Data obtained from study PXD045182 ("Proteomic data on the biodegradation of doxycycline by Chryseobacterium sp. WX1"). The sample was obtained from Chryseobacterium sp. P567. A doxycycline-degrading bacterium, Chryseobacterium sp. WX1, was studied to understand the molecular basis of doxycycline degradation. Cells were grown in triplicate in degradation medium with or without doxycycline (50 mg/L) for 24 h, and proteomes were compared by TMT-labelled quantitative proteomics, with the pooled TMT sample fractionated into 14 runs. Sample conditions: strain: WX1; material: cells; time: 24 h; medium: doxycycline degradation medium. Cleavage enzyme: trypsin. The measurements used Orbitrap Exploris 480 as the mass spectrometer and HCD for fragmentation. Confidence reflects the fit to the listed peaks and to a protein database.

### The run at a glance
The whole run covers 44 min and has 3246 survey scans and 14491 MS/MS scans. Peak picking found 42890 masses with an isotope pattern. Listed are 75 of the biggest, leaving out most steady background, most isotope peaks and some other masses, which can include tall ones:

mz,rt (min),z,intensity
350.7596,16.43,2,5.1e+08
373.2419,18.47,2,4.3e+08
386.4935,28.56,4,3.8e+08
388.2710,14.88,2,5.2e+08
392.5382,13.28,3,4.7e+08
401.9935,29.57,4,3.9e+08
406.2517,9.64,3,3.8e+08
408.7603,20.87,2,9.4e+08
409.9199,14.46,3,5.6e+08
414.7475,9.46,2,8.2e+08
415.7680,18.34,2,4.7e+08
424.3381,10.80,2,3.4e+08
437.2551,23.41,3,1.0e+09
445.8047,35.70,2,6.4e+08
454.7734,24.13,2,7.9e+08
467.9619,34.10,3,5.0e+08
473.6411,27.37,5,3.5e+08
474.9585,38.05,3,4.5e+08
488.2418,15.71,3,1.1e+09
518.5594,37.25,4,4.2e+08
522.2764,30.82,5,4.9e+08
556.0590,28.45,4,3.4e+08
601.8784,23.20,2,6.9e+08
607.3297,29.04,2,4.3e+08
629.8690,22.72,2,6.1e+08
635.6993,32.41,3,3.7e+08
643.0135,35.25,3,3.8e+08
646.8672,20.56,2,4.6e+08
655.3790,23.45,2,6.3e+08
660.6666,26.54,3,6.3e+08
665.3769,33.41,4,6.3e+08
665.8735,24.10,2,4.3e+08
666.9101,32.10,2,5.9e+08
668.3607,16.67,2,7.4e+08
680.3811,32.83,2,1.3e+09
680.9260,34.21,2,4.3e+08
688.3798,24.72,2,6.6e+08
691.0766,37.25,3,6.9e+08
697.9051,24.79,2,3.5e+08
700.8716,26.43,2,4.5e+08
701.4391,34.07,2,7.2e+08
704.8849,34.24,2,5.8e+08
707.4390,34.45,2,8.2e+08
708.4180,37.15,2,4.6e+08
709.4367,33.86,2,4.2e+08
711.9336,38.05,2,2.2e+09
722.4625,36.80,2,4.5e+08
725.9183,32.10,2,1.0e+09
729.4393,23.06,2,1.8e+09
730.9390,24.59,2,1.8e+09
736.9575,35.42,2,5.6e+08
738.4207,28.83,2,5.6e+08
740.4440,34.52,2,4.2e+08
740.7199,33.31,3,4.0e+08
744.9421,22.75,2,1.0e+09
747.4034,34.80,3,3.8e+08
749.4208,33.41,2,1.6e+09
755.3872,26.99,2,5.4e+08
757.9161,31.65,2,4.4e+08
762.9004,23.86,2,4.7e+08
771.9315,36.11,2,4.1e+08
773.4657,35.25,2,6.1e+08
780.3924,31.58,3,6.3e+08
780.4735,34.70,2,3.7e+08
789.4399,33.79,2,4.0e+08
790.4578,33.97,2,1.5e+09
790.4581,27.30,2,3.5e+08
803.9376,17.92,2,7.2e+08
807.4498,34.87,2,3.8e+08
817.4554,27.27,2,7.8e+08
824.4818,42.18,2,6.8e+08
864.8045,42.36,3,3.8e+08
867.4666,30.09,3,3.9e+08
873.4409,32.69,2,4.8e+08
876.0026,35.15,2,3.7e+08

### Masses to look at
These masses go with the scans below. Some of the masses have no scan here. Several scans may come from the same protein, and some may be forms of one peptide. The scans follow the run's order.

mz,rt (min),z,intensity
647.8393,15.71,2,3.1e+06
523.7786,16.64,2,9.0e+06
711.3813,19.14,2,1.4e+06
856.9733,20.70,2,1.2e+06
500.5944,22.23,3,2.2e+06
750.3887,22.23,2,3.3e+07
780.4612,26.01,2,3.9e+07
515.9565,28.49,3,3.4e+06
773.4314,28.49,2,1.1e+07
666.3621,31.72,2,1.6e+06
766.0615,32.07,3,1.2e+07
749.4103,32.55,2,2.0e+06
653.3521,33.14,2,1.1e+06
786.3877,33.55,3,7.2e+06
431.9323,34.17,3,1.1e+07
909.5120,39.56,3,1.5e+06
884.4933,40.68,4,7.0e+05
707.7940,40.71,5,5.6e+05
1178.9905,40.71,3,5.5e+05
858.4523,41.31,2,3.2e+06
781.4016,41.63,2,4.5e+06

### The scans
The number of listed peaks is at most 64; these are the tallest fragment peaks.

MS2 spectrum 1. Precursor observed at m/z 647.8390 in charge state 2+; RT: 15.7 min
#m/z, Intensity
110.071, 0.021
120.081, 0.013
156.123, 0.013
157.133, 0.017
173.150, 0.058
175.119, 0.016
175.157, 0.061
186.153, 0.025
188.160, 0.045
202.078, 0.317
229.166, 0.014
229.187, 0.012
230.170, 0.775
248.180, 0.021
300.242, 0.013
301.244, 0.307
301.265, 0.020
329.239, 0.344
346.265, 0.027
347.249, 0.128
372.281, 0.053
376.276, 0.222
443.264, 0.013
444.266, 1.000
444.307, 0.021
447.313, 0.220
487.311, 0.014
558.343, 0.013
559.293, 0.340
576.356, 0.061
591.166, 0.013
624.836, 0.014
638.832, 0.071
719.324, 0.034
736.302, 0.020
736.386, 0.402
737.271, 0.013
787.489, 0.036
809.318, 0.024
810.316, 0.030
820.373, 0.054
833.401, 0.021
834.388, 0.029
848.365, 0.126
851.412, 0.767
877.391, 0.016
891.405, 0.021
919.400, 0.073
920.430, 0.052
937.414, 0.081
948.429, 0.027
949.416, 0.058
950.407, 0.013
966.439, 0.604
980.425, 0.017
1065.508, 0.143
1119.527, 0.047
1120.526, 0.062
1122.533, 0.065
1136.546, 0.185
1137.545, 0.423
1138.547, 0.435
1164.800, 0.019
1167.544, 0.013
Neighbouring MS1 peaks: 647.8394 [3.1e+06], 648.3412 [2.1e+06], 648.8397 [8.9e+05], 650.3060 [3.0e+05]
Annotated peaks:
376.28,y1
447.31,y2
576.36,y3
736.39,y4
851.41,y5
966.44,y6
329.24,b1
444.27,b2
559.29,b3
719.32,b4
848.37,b5
919.40,b6
558.34,y3-H2O
833.40,y5-H2O
834.39,y5-NH3
948.43,y6-H2O
949.42,y6-NH3
301.24,a1
820.37,a5
891.41,a6
638.83,p-H2O^2+
230.17,whole tag
Likeliest peptide: [+229.1629]-VN[+0.9840]DC[+57.0215]EAK[+229.1629]
Reliability: 99%
From: Acetate--CoA ligase (acs, A0AAD0YT04, Chryseobacterium indologenes)

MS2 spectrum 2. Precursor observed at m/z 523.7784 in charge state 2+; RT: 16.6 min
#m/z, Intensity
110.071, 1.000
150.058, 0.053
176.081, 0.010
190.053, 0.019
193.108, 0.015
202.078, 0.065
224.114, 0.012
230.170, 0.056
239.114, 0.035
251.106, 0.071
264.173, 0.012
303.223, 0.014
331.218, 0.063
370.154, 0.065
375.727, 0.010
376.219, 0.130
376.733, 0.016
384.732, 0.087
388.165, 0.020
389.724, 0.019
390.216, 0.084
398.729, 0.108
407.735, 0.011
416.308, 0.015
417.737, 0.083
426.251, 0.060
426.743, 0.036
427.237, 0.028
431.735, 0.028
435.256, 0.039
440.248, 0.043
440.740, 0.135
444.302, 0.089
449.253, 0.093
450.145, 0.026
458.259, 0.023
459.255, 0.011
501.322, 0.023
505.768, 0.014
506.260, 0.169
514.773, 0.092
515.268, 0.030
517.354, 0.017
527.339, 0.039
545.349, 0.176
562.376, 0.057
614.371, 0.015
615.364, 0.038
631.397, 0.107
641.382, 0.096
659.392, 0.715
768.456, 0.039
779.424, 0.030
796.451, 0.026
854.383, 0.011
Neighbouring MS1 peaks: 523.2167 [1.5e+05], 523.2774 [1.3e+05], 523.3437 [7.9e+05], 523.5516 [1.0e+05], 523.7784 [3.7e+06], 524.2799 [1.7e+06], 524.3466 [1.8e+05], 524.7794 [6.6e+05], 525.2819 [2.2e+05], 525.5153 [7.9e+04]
Annotated peaks:
150.06,y1
251.11,y2
388.17,y3
331.22,b1
444.30,b2
545.35,b3
659.39,b4
796.45,b5
398.73,b5^2+
449.25,b6^2+
370.15,y3-H2O
527.34,b3-H2O
641.38,b4-H2O
779.42,b5-NH3
389.72,b5-H2O^2+
390.22,b5-NH3^2+
440.25,b6-H2O^2+
440.74,b6-NH3^2+
303.22,a1
416.31,a2
517.35,a3
631.40,a4
768.46,a5
514.77,p-H2O^2+
515.27,p-NH3^2+
239.11,internal HT
110.07,imm H
230.17,whole tag
Likeliest peptide: [+229.1629]-TLTNHTM
Reliability: 98%
From: Uroporphyrinogen decarboxylase (hemE, A0A0N0ZW07, Chryseobacterium indologenes)

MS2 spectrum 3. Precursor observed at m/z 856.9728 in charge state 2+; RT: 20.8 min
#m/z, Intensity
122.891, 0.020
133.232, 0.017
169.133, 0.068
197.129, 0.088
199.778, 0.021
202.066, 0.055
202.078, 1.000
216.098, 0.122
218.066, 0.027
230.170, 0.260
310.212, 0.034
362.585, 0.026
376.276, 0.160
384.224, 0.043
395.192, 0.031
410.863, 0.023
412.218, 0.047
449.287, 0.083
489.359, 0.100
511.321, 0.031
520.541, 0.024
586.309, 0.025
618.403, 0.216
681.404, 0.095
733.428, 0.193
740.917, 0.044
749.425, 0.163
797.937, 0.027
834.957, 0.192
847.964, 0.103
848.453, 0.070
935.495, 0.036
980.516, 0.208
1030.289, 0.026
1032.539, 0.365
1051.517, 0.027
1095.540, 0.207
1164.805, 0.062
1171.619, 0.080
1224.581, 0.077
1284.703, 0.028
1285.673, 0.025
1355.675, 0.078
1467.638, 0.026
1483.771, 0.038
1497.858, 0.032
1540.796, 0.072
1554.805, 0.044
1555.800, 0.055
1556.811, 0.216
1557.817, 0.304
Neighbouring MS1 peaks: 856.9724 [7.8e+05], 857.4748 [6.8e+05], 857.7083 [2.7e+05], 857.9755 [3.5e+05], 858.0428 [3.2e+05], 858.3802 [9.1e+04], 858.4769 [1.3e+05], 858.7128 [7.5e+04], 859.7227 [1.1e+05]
Annotated peaks:
376.28,y1
489.36,y2
618.40,y3
733.43,y4
848.45,y5
935.50,y6
1032.54,y7
1497.86,y11
749.43,y11^2+
216.10,b2
412.22,b4
681.40,b6
980.52,b9
1095.54,b10
1224.58,b11
1171.62,y8-NH3
586.31,y8-NH3^2+
1284.70,y9-NH3
740.92,y11-NH3^2+
797.94,y12-NH3^2+
395.19,b4-NH3
384.22,a4
847.96,p-H2O^2+
169.13,internal PV-CO
197.13,internal PV
310.21,internal PVI
230.17,whole tag
Likeliest peptide: TNPVIRPSDDELK[+229.1629]
Reliability: 99%
From: Ubiquinone-dependent pyruvate dehydrogenase (EU348_13655, A0A411DP70, Chryseobacterium indologenes)

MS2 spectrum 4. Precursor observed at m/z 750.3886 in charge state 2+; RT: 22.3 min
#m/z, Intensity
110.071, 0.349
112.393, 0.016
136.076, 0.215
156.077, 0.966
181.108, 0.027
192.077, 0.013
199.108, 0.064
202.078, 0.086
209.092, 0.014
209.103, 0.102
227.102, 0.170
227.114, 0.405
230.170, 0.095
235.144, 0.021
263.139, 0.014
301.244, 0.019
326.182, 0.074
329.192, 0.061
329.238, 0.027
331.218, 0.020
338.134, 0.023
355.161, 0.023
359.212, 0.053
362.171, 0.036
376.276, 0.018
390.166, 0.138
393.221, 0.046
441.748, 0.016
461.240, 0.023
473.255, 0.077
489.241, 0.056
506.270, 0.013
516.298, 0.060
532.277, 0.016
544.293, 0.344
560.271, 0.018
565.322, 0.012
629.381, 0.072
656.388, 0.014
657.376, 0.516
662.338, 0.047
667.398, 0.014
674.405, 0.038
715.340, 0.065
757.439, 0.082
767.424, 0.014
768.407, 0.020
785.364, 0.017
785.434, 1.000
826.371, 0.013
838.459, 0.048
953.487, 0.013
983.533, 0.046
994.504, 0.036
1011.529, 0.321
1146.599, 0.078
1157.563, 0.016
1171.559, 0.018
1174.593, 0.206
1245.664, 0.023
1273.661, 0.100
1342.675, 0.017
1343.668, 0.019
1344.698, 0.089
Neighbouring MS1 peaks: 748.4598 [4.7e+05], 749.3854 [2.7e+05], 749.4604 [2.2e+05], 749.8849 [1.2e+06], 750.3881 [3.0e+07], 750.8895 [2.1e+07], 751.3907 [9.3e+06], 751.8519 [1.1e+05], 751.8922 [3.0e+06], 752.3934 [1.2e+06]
Annotated peaks:
156.08,y1
227.11,y2
326.18,y3
489.24,y4
715.34,y6
359.21,b1
473.26,b2
544.29,b3
657.38,b4
785.43,b5
1011.53,b7
1174.59,b8
1273.66,b9
1344.70,b10
209.10,y2-H2O
826.37,y7-NH3
767.42,b5-H2O
768.41,b5-NH3
994.50,b7-NH3
1157.56,b8-NH3
331.22,a1
516.30,a3
629.38,a4
757.44,a5
983.53,a7
1146.60,a8
1245.66,a9
199.11,internal PE-CO
209.09,internal PE-H2O
227.10,internal PE
235.14,internal YV-CO
263.14,internal YV
355.16,internal QPE
390.17,internal PEY
560.27,internal PEYVA
110.07,imm H
136.08,imm Y
230.17,whole tag
Likeliest peptide: [+229.1629]-ENAIQPEYVAH
Reliability: 99%
From: Ubiquinone-dependent pyruvate dehydrogenase (EU348_13655, A0A411DP70, Chryseobacterium indologenes)

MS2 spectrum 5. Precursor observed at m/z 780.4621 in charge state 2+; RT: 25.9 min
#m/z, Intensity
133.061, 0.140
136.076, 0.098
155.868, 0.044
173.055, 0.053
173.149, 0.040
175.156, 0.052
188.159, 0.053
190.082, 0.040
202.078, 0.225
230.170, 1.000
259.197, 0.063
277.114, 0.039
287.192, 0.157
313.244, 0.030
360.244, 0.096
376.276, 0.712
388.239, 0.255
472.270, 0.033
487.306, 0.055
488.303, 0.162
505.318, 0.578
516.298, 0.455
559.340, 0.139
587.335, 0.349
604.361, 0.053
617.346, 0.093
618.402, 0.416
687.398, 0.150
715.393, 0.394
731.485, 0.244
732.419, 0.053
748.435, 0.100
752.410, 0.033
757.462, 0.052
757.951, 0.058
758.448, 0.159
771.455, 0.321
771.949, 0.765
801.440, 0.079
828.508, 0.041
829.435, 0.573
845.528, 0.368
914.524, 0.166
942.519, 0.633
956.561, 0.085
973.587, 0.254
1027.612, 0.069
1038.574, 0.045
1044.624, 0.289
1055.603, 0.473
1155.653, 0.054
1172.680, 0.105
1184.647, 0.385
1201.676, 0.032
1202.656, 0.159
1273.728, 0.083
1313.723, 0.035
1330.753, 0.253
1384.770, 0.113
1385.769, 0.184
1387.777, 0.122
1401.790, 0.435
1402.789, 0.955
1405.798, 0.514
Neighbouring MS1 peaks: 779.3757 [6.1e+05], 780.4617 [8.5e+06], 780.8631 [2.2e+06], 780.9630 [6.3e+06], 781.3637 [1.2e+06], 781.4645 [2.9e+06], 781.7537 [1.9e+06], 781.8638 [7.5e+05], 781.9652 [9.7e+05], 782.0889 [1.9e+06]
Annotated peaks:
376.28,y1
505.32,y2
618.40,y3
731.49,y4
845.53,y5
973.59,y6
1044.62,y7
1172.68,y8
1273.73,y9
287.19,b1
388.24,b2
516.30,b3
587.34,b4
715.39,b5
829.44,b6
942.52,b7
1055.60,b8
1184.65,b9
487.31,y2-H2O
828.51,y5-NH3
956.56,y6-NH3
1155.65,y8-NH3
1038.57,b8-NH3
259.20,a1
360.24,a2
488.30,a3
559.34,a4
687.40,a5
801.44,a6
914.52,a7
1027.61,a8
771.46,p-H2O^2+
771.95,p-NH3^2+
230.17,whole tag
Likeliest peptide: [+229.1629]-GTQAQNLIEK[+229.1629]
Reliability: 99%
From: Adenylate kinase (adk, A0A411DQV6, Chryseobacterium indologenes)

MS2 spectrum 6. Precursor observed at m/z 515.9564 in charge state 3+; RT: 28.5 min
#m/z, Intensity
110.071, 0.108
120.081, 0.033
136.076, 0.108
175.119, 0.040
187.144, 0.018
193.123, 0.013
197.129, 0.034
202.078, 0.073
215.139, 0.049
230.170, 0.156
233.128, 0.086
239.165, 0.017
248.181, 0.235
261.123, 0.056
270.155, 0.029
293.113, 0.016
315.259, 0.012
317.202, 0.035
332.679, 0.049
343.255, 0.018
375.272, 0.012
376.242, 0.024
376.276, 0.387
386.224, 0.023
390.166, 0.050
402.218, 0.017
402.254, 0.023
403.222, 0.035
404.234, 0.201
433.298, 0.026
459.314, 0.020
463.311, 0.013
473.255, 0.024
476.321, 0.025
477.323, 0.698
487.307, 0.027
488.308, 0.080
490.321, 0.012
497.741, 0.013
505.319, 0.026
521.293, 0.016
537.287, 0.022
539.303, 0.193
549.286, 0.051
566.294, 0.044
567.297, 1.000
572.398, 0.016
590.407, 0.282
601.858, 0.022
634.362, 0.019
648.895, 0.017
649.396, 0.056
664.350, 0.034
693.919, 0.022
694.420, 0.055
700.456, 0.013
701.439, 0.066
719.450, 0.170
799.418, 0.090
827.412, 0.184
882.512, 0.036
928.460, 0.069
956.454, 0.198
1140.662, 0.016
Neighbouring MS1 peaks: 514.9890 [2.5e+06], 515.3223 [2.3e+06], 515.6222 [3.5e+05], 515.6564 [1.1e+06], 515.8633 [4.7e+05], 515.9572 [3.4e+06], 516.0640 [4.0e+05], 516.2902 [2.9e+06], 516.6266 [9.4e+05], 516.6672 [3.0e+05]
Annotated peaks:
376.28,y1
477.32,y2
239.17,y2^2+
590.41,y3
719.45,y4
882.51,y5
317.20,b1
404.23,b2
567.30,b3
664.35,b4
827.41,b5
956.45,b6
459.31,y2-H2O
572.40,y3-H2O
701.44,y4-H2O
386.22,b2-H2O
549.29,b3-H2O
376.24,a2
539.30,a3
799.42,a5
928.46,a6
187.14,internal IT-CO
197.13,internal IT-H2O
215.14,internal IT
233.13,internal YP-CO
261.12,internal YP
293.11,internal YE
390.17,internal PYE
136.08,imm Y
230.17,whole tag
Likeliest peptide: [+229.1629]-SSYPYEITK[+229.1629]
Reliability: 99%
From: GLPGLI family protein (EU348_15355, A0A411DQ41, Chryseobacterium indologenes)

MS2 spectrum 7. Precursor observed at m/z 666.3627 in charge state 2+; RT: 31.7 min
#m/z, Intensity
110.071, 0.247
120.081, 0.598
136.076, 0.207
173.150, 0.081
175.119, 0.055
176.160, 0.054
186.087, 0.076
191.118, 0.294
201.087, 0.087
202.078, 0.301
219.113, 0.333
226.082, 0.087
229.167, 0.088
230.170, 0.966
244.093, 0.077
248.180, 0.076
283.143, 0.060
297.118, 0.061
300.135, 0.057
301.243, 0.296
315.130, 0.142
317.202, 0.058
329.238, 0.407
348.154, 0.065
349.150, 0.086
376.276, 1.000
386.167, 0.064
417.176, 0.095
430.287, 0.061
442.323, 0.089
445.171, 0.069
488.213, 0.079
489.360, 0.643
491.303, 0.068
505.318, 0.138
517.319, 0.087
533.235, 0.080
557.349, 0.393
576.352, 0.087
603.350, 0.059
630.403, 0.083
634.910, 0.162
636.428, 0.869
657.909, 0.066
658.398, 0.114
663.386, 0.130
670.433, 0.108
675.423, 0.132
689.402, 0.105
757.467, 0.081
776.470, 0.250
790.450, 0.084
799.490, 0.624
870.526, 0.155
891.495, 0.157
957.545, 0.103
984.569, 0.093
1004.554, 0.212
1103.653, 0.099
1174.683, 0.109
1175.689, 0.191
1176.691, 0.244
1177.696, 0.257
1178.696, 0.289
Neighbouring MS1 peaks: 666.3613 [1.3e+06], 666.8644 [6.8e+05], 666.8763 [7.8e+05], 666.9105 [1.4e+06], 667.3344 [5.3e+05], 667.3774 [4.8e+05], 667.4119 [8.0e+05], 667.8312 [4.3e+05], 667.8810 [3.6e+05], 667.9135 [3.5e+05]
Annotated peaks:
376.28,y1
489.36,y2
636.43,y3
799.49,y4
870.53,y5
984.57,y6
219.11,b2
348.15,b3
533.24,b5
445.17,b4-NH3
191.12,a2
297.12,internal AEN-H2O
315.13,internal AEN
349.15,internal NAY
386.17,internal AENA
120.08,imm F
136.08,imm Y
230.17,whole tag
Likeliest peptide: FAENAYFIK[+229.1629]
Reliability: 99%
From: Tryptophanase (EG352_14245, A0A3G5YXF0, Chryseobacterium indologenes)

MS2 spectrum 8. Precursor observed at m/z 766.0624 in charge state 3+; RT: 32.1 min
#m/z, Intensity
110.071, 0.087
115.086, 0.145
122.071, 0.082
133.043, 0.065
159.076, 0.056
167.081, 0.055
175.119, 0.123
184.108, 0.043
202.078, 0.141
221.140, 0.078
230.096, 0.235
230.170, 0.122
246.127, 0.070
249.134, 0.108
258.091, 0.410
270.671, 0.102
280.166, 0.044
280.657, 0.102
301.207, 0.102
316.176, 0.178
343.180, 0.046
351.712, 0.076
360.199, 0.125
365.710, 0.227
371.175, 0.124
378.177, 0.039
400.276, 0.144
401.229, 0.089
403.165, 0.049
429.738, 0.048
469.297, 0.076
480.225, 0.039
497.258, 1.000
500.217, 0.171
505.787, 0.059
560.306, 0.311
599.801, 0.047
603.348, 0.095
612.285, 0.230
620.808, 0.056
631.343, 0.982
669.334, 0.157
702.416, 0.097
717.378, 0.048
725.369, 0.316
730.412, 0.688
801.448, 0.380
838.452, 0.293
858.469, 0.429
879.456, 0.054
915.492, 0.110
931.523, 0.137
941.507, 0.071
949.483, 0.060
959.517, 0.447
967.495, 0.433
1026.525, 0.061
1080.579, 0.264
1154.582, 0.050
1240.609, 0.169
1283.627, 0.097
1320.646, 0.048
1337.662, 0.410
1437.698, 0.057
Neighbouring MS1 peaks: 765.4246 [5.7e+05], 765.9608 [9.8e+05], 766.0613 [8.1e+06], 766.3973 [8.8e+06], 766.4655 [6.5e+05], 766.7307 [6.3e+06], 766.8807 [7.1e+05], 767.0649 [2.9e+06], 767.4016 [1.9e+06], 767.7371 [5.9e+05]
Annotated peaks:
175.12,y1
360.20,y3
497.26,y4
249.13,y4^2+
612.29,y5
725.37,y6
838.45,y7
967.50,y8
1080.58,y9
1240.61,y10
620.81,y10^2+
1337.66,y11
669.33,y11^2+
301.21,b1
400.28,b2
560.31,b3
631.34,b4
730.41,b5
801.45,b6
858.47,b7
959.52,b8
949.48,y8-H2O
1320.65,y11-NH3
941.51,b8-H2O
603.35,a4
702.42,a5
931.52,a8
159.08,internal GT
230.10,internal PC[+57.0215]-CO
258.09,internal PC[+57.0215]
371.18,internal PC[+57.0215]I
403.17,internal C[+57.0215]IE
500.22,internal PC[+57.0215]IE
110.07,imm H
133.04,imm C(cam)
230.17,whole tag
Likeliest peptide: [+229.1629]-AVC[+57.0215]AVAGTPC[+57.0215]IEIIDHGQR
Reliability: 99%
From: DUF4280 domain-containing protein (EU348_04360, A0A411DJJ9, Chryseobacterium indologenes)

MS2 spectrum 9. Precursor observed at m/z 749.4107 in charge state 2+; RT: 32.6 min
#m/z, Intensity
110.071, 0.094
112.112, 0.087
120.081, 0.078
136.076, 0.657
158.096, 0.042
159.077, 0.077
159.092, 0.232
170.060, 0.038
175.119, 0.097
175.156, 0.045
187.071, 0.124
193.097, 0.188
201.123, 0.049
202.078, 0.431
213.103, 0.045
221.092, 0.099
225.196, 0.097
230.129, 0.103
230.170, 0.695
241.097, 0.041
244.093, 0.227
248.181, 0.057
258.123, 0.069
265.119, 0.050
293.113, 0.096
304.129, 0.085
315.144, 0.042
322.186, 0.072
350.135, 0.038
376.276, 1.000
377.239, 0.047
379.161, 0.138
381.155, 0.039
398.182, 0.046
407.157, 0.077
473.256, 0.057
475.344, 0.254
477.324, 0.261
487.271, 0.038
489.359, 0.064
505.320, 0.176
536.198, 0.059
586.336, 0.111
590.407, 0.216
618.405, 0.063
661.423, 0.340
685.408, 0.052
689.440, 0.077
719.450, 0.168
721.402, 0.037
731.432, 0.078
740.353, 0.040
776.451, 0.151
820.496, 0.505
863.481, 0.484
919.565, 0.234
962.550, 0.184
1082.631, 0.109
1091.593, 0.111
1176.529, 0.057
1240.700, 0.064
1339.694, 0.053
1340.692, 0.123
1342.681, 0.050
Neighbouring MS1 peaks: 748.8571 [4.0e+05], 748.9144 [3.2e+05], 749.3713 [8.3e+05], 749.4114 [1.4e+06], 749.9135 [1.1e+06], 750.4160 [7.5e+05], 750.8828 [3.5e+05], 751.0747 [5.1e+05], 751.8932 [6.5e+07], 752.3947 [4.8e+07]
Annotated peaks:
376.28,y1
477.32,y2
590.41,y3
719.45,y4
820.50,y5
919.57,y6
1082.63,y7
1240.70,y9
258.12,b2
315.14,b3
398.18,b4-H2O
230.13,a2
136.08,imm Y
159.09,imm W
230.17,whole tag
Likeliest peptide: WAGTYVTELTK[+229.1629]
Reliability: 99%
From: Peptide methionine sulfoxide reductase MsrA (msrA, A0A411DSG7, Chryseobacterium indologenes)

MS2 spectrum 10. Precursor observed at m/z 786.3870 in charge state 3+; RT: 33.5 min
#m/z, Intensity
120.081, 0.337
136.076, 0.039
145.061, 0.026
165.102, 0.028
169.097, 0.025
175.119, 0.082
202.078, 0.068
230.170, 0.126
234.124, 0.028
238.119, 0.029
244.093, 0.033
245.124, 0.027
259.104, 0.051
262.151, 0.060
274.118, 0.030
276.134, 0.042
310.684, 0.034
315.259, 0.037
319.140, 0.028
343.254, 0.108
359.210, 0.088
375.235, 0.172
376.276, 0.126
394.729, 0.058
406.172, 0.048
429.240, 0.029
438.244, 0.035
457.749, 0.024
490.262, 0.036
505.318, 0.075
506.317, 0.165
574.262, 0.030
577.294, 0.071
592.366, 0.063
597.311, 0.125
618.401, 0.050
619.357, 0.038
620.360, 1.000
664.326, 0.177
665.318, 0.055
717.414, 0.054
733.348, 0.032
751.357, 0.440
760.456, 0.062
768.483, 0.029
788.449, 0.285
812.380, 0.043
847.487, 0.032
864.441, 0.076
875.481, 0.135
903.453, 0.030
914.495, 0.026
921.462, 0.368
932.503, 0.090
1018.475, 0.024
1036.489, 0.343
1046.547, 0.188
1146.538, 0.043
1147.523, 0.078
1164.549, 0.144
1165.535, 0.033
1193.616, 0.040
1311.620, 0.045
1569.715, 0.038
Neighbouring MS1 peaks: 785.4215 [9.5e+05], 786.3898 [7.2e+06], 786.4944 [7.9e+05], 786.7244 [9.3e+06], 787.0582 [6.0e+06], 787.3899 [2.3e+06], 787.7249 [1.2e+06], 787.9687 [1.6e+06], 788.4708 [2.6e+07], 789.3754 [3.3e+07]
Annotated peaks:
175.12,y1
262.15,y2
375.24,y3
490.26,y4
577.29,y5
664.33,y6
751.36,y7
864.44,y8
921.46,y9
1036.49,y10
1164.55,y11
1311.62,y12
1569.72,y15
343.25,b1
506.32,b2
620.36,b3
717.41,b4
788.45,b5
875.48,b6
932.50,b7
1046.55,b8
1193.62,b9
245.12,y2-NH3
733.35,y7-H2O
903.45,y9-H2O
1018.48,y10-H2O
1146.54,y11-H2O
1147.52,y11-NH3
574.26,y11-NH3^2+
914.50,b7-H2O
315.26,a1
592.37,a3
760.46,a5
847.49,a6
145.06,internal SG
169.10,internal PA
244.09,internal QD
259.10,internal SGN
276.13,internal FQ
319.14,internal GNF
406.17,internal SGNF
120.08,imm F
136.08,imm Y
230.17,whole tag
Likeliest peptide: [+229.1629]-LYNPASGNFQDGLSSSDLSR
Reliability: 99%
From: GLPGLI family protein (EU348_15355, A0A411DQ41, Chryseobacterium indologenes)

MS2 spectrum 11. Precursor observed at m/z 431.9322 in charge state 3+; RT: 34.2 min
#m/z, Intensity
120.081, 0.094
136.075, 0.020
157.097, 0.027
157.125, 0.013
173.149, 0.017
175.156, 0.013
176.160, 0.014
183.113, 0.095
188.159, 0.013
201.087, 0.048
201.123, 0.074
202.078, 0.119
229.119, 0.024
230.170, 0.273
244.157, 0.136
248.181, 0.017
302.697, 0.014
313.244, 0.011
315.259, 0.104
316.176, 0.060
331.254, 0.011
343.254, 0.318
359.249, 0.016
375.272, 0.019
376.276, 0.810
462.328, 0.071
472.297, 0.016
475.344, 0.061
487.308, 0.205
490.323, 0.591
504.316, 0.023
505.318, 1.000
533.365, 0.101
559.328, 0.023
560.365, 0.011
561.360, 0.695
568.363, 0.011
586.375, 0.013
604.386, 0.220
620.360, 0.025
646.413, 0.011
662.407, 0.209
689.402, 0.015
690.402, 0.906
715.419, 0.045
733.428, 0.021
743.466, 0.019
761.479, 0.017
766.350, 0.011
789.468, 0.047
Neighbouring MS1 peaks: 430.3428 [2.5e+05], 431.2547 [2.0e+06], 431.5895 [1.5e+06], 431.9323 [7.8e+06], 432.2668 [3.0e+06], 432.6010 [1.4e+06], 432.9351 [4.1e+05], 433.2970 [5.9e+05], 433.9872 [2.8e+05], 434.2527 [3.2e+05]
Annotated peaks:
376.28,y1
505.32,y2
604.39,y3
302.70,y3^2+
733.43,y4
343.25,b1
490.32,b2
561.36,b3
690.40,b4
789.47,b5
359.25,y1-NH3
487.31,y2-H2O
244.16,y2-H2O^2+
586.38,y3-H2O
715.42,y4-H2O
315.26,a1
462.33,a2
533.37,a3
662.41,a4
761.48,a5
201.09,internal AE
201.12,internal EV-CO
229.12,internal EV
120.08,imm F
230.17,whole tag
Likeliest peptide: [+229.1629]-LFAEVEK[+229.1629]
Reliability: 80%
Not ruled out: [+229.1629]-IFAEVEK[+229.1629], 15%
From: Adenylate kinase (adk, A0A411DQV6, Chryseobacterium indologenes)

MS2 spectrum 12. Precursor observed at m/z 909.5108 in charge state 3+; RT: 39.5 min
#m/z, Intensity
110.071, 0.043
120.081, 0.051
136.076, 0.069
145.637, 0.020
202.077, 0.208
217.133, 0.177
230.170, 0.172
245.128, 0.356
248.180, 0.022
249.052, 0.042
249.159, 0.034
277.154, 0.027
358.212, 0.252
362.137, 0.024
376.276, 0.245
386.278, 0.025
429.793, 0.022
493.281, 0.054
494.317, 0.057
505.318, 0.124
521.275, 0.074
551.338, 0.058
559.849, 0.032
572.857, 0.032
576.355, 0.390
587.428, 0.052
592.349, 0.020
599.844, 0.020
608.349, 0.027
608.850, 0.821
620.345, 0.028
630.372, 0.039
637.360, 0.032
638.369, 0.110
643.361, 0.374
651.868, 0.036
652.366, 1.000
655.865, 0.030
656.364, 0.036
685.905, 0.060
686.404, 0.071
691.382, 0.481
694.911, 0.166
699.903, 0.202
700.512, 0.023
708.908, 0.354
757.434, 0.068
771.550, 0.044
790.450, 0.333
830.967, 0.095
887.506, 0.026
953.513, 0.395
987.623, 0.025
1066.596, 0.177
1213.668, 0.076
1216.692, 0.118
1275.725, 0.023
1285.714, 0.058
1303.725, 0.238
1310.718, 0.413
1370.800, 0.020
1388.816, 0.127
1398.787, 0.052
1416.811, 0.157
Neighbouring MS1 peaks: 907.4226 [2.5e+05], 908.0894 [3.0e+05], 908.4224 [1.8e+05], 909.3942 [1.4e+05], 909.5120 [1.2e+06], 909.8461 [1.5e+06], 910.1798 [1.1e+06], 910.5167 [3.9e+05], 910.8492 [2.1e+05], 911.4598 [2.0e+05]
Annotated peaks:
376.28,y1
505.32,y2
576.36,y3
691.38,y4
790.45,y5
953.51,y6
1066.60,y7
1213.67,y8
1310.72,y9
655.87,y9^2+
587.43,b1
700.51,b2
771.55,b3
386.28,b3^2+
429.79,b4^2+
987.62,b5
494.32,b5^2+
551.34,b6^2+
1216.69,b7
608.85,b7^2+
1303.73,b8
652.37,b8^2+
1416.81,b9
708.91,b9^2+
757.43,b10^2+
830.97,b11^2+
887.51,b12^2+
599.84,b7-H2O^2+
1285.71,b8-H2O
643.36,b8-H2O^2+
1398.79,b9-H2O
699.90,b9-H2O^2+
1275.73,a8
1388.82,a9
217.13,internal PF-CO
245.13,internal PF
249.16,internal LY-CO
277.15,internal LY
358.21,internal IPF
521.28,internal PFLY
620.35,internal PFLYV
120.08,imm F
136.08,imm Y
230.17,whole tag
656.36,y9^2+ 13C
Likeliest peptide: [+229.1629]-K[+229.1629]LASENDSIPFLYVDAEK[+229.1629]
Reliability: 99%
From: Thioredoxin (EU348_21305, A0A411DT56, Chryseobacterium indologenes)

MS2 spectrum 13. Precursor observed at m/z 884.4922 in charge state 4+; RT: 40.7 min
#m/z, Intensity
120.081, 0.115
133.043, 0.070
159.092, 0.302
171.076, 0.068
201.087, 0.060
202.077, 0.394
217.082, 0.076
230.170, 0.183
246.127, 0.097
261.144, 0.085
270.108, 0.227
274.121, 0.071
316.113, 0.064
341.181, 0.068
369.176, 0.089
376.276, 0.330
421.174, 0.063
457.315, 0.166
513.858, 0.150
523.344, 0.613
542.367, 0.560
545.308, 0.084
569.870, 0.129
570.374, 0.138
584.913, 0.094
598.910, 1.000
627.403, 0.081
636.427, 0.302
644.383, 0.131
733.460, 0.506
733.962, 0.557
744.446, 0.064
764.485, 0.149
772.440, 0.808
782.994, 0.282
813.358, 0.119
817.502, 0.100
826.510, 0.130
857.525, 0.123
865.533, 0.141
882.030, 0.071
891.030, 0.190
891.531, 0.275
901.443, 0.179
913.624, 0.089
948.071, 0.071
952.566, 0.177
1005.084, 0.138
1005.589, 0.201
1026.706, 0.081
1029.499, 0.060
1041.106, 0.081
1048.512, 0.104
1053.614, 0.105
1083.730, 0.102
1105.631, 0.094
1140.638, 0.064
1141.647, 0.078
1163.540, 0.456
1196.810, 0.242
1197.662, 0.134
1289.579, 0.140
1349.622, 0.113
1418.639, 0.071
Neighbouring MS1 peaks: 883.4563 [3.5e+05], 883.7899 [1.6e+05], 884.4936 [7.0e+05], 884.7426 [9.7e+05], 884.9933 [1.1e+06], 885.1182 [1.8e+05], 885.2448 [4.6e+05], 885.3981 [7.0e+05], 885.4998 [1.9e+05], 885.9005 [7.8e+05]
Annotated peaks:
376.28,y1
523.34,y2
636.43,y3
764.49,y4
865.53,y5
952.57,y6
1053.61,y7
1140.64,y8
1197.66,y9
913.62,b5
457.32,b5^2+
1026.71,b6
513.86,b6^2+
1083.73,b7
542.37,b7^2+
1196.81,b8
598.91,b8^2+
733.46,b11^2+
782.99,b12^2+
826.51,b13^2+
891.03,b14^2+
1005.08,b16^2+
817.50,b13-H2O^2+
882.03,b14-H2O^2+
201.09,internal AE
217.08,internal SE
270.11,internal PGD
316.11,internal DAE
369.18,internal PGDV
120.08,imm F
230.17,whole tag
733.96,b11^2+ 13C
891.53,b14^2+ 13C
1005.59,b16^2+ 13C
1141.65,y8 13C
Likeliest peptide: [+229.1629]-K[+229.1629]GVAVIGLPGDVSELDAEEGSTSTQIFK[+229.1629]
Reliability: 99%
From: Ubiquinone-dependent pyruvate dehydrogenase (EU348_13655, A0A411DP70, Chryseobacterium indologenes)

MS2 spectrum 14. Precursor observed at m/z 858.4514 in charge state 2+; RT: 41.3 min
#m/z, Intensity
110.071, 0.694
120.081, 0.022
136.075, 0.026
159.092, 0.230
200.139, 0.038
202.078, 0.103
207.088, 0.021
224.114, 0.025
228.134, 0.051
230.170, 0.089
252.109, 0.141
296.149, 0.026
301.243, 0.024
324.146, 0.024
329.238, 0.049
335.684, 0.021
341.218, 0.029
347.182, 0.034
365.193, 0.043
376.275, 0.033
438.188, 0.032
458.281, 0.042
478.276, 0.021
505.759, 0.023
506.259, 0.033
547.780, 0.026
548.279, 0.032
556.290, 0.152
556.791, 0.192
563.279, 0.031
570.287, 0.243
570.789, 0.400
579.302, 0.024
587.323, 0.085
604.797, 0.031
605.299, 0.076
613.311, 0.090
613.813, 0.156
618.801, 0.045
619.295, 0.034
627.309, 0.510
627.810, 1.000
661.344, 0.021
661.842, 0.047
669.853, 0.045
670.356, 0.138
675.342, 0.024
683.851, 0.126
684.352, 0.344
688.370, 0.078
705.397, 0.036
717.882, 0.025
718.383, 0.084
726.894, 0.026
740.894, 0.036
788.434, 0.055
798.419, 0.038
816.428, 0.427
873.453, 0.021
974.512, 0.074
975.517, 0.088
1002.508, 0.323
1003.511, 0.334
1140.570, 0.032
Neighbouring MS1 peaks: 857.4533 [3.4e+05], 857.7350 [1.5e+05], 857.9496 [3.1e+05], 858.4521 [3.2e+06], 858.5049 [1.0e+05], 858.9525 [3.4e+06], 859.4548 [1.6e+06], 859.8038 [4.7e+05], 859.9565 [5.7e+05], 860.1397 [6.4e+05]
Annotated peaks:
329.24,b1
458.28,b2
587.32,b3
688.37,b4
816.43,b5
1002.51,b6
570.29,b7^2+
627.31,b8^2+
683.85,b9^2+
506.26,y8-NH3^2+
556.29,y9-H2O^2+
670.36,b4-H2O
798.42,b5-H2O
618.80,b8-NH3^2+
675.34,b9-NH3^2+
301.24,a1
788.43,a5
974.51,a6
200.14,internal NL-CO
224.11,internal HN-CO
228.13,internal NL
252.11,internal HN
296.15,internal WH-CO
324.15,internal WH
341.22,internal NLI
365.19,internal HNL
438.19,internal WHN
478.28,internal HNLI
110.07,imm H
120.08,imm F
159.09,imm W
230.17,whole tag
556.79,y9-H2O^2+ 13C
975.52,a6 13C
1003.51,b6 13C
Likeliest peptide: [+229.1629]-VEETQWHNLIAF
Reliability: 99%
From: Single-stranded DNA-binding protein (ssb, A0A411DQH4, Chryseobacterium indologenes)

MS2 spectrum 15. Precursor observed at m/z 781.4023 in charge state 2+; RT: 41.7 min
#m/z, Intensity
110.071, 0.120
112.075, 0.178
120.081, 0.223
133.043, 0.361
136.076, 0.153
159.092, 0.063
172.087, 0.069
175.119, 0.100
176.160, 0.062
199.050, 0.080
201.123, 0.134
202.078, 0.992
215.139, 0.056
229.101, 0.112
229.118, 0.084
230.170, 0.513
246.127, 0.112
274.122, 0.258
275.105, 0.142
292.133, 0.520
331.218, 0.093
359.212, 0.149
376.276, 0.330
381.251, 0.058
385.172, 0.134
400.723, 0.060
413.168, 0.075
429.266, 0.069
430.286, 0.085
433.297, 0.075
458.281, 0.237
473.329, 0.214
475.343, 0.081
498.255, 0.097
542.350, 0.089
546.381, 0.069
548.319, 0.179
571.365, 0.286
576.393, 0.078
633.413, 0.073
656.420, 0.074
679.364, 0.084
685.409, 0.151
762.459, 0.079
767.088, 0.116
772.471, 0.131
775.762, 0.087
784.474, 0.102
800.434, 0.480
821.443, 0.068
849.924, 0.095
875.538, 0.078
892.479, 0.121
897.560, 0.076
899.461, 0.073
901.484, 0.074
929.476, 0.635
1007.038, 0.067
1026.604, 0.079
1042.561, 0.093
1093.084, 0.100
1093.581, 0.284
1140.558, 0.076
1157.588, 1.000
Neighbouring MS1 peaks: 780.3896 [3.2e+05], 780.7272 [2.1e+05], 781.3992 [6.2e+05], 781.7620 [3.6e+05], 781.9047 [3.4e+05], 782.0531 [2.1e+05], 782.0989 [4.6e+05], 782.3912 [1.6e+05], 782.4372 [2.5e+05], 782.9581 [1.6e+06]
Annotated peaks:
292.13,y2
359.21,b1
458.28,b2
571.37,b3
685.41,b4
800.43,b5
929.48,b6
1042.56,b7
1157.59,b8
274.12,y2-H2O
1140.56,b8-NH3
331.22,a1
430.29,a2
901.48,a6
133.04,imm C(cam)
230.17,whole tag
Likeliest peptide: [+229.1629]-EVLNDEIDIC[+57.0215]L
Reliability: 99%
From: Adenylate kinase (adk, A0A411DQV6, Chryseobacterium indologenes)

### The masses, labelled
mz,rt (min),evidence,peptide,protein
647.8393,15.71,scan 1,[+229.1629]-VN[+0.9840]DC[+57.0215]EAK[+229.1629],acs
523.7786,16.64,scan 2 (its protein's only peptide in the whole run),[+229.1629]-TLTNHTM,hemE (rests on one peptide)
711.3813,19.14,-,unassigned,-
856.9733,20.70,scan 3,TNPVIRPSDDELK[+229.1629],Ubiquinone-dependent pyruvate dehydrogenase (A0A411DP70)
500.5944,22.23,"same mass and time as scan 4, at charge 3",[+229.1629]-ENAIQPEYVAH,Ubiquinone-dependent pyruvate dehydrogenase (A0A411DP70)
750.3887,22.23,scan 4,[+229.1629]-ENAIQPEYVAH,Ubiquinone-dependent pyruvate dehydrogenase (A0A411DP70)
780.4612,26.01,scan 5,[+229.1629]-GTQAQNLIEK[+229.1629],adk
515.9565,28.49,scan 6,[+229.1629]-SSYPYEITK[+229.1629],GLPGLI family protein (A0A411DQ41)
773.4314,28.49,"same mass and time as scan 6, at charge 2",[+229.1629]-SSYPYEITK[+229.1629],GLPGLI family protein (A0A411DQ41)
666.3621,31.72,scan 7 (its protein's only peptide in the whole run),FAENAYFIK[+229.1629],Tryptophanase (A0A3G5YXF0) (rests on one peptide)
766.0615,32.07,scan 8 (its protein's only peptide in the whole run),[+229.1629]-AVC[+57.0215]AVAGTPC[+57.0215]IEIIDHGQR,DUF4280 domain-containing protein (A0A411DJJ9) (rests on one peptide)
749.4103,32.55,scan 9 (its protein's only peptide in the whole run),WAGTYVTELTK[+229.1629],msrA (rests on one peptide)
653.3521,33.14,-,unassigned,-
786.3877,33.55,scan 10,[+229.1629]-LYNPASGNFQDGLSSSDLSR,GLPGLI family protein (A0A411DQ41)
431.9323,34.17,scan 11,[+229.1629]-LFAEVEK[+229.1629] (I or L uncertain),adk
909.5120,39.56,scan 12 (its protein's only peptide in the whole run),[+229.1629]-K[+229.1629]LASENDSIPFLYVDAEK[+229.1629],Thioredoxin (A0A411DT56) (rests on one peptide)
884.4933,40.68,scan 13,[+229.1629]-K[+229.1629]GVAVIGLPGDVSELDAEEGSTSTQIFK[+229.1629],Ubiquinone-dependent pyruvate dehydrogenase (A0A411DP70)
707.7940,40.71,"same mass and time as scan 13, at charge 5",[+229.1629]-K[+229.1629]GVAVIGLPGDVSELDAEEGSTSTQIFK[+229.1629],Ubiquinone-dependent pyruvate dehydrogenase (A0A411DP70)
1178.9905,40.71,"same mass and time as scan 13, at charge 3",[+229.1629]-K[+229.1629]GVAVIGLPGDVSELDAEEGSTSTQIFK[+229.1629],Ubiquinone-dependent pyruvate dehydrogenase (A0A411DP70)
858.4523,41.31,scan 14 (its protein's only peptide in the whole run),[+229.1629]-VEETQWHNLIAF,ssb (rests on one peptide)
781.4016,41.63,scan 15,[+229.1629]-EVLNDEIDIC[+57.0215]L,adk

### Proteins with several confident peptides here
- Scans 3, 4 and 13: 3 peptides of Ubiquinone-dependent pyruvate dehydrogenase (EU348_13655, A0A411DP70, Chryseobacterium indologenes). These scans cover residues 150-190 and 354-364 of its 577 residues.
- Scans 5, 11 and 15: 3 peptides of Adenylate kinase (adk, A0A411DQV6, Chryseobacterium indologenes). These scans cover residues 15-24, 103-113 and 184-190 of its 192 residues.
- Scans 6 and 10: 2 peptides of GLPGLI family protein (EU348_15355, A0A411DQ41, Chryseobacterium indologenes). These scans cover residues 63-71 and 428-447 of its 500 residues.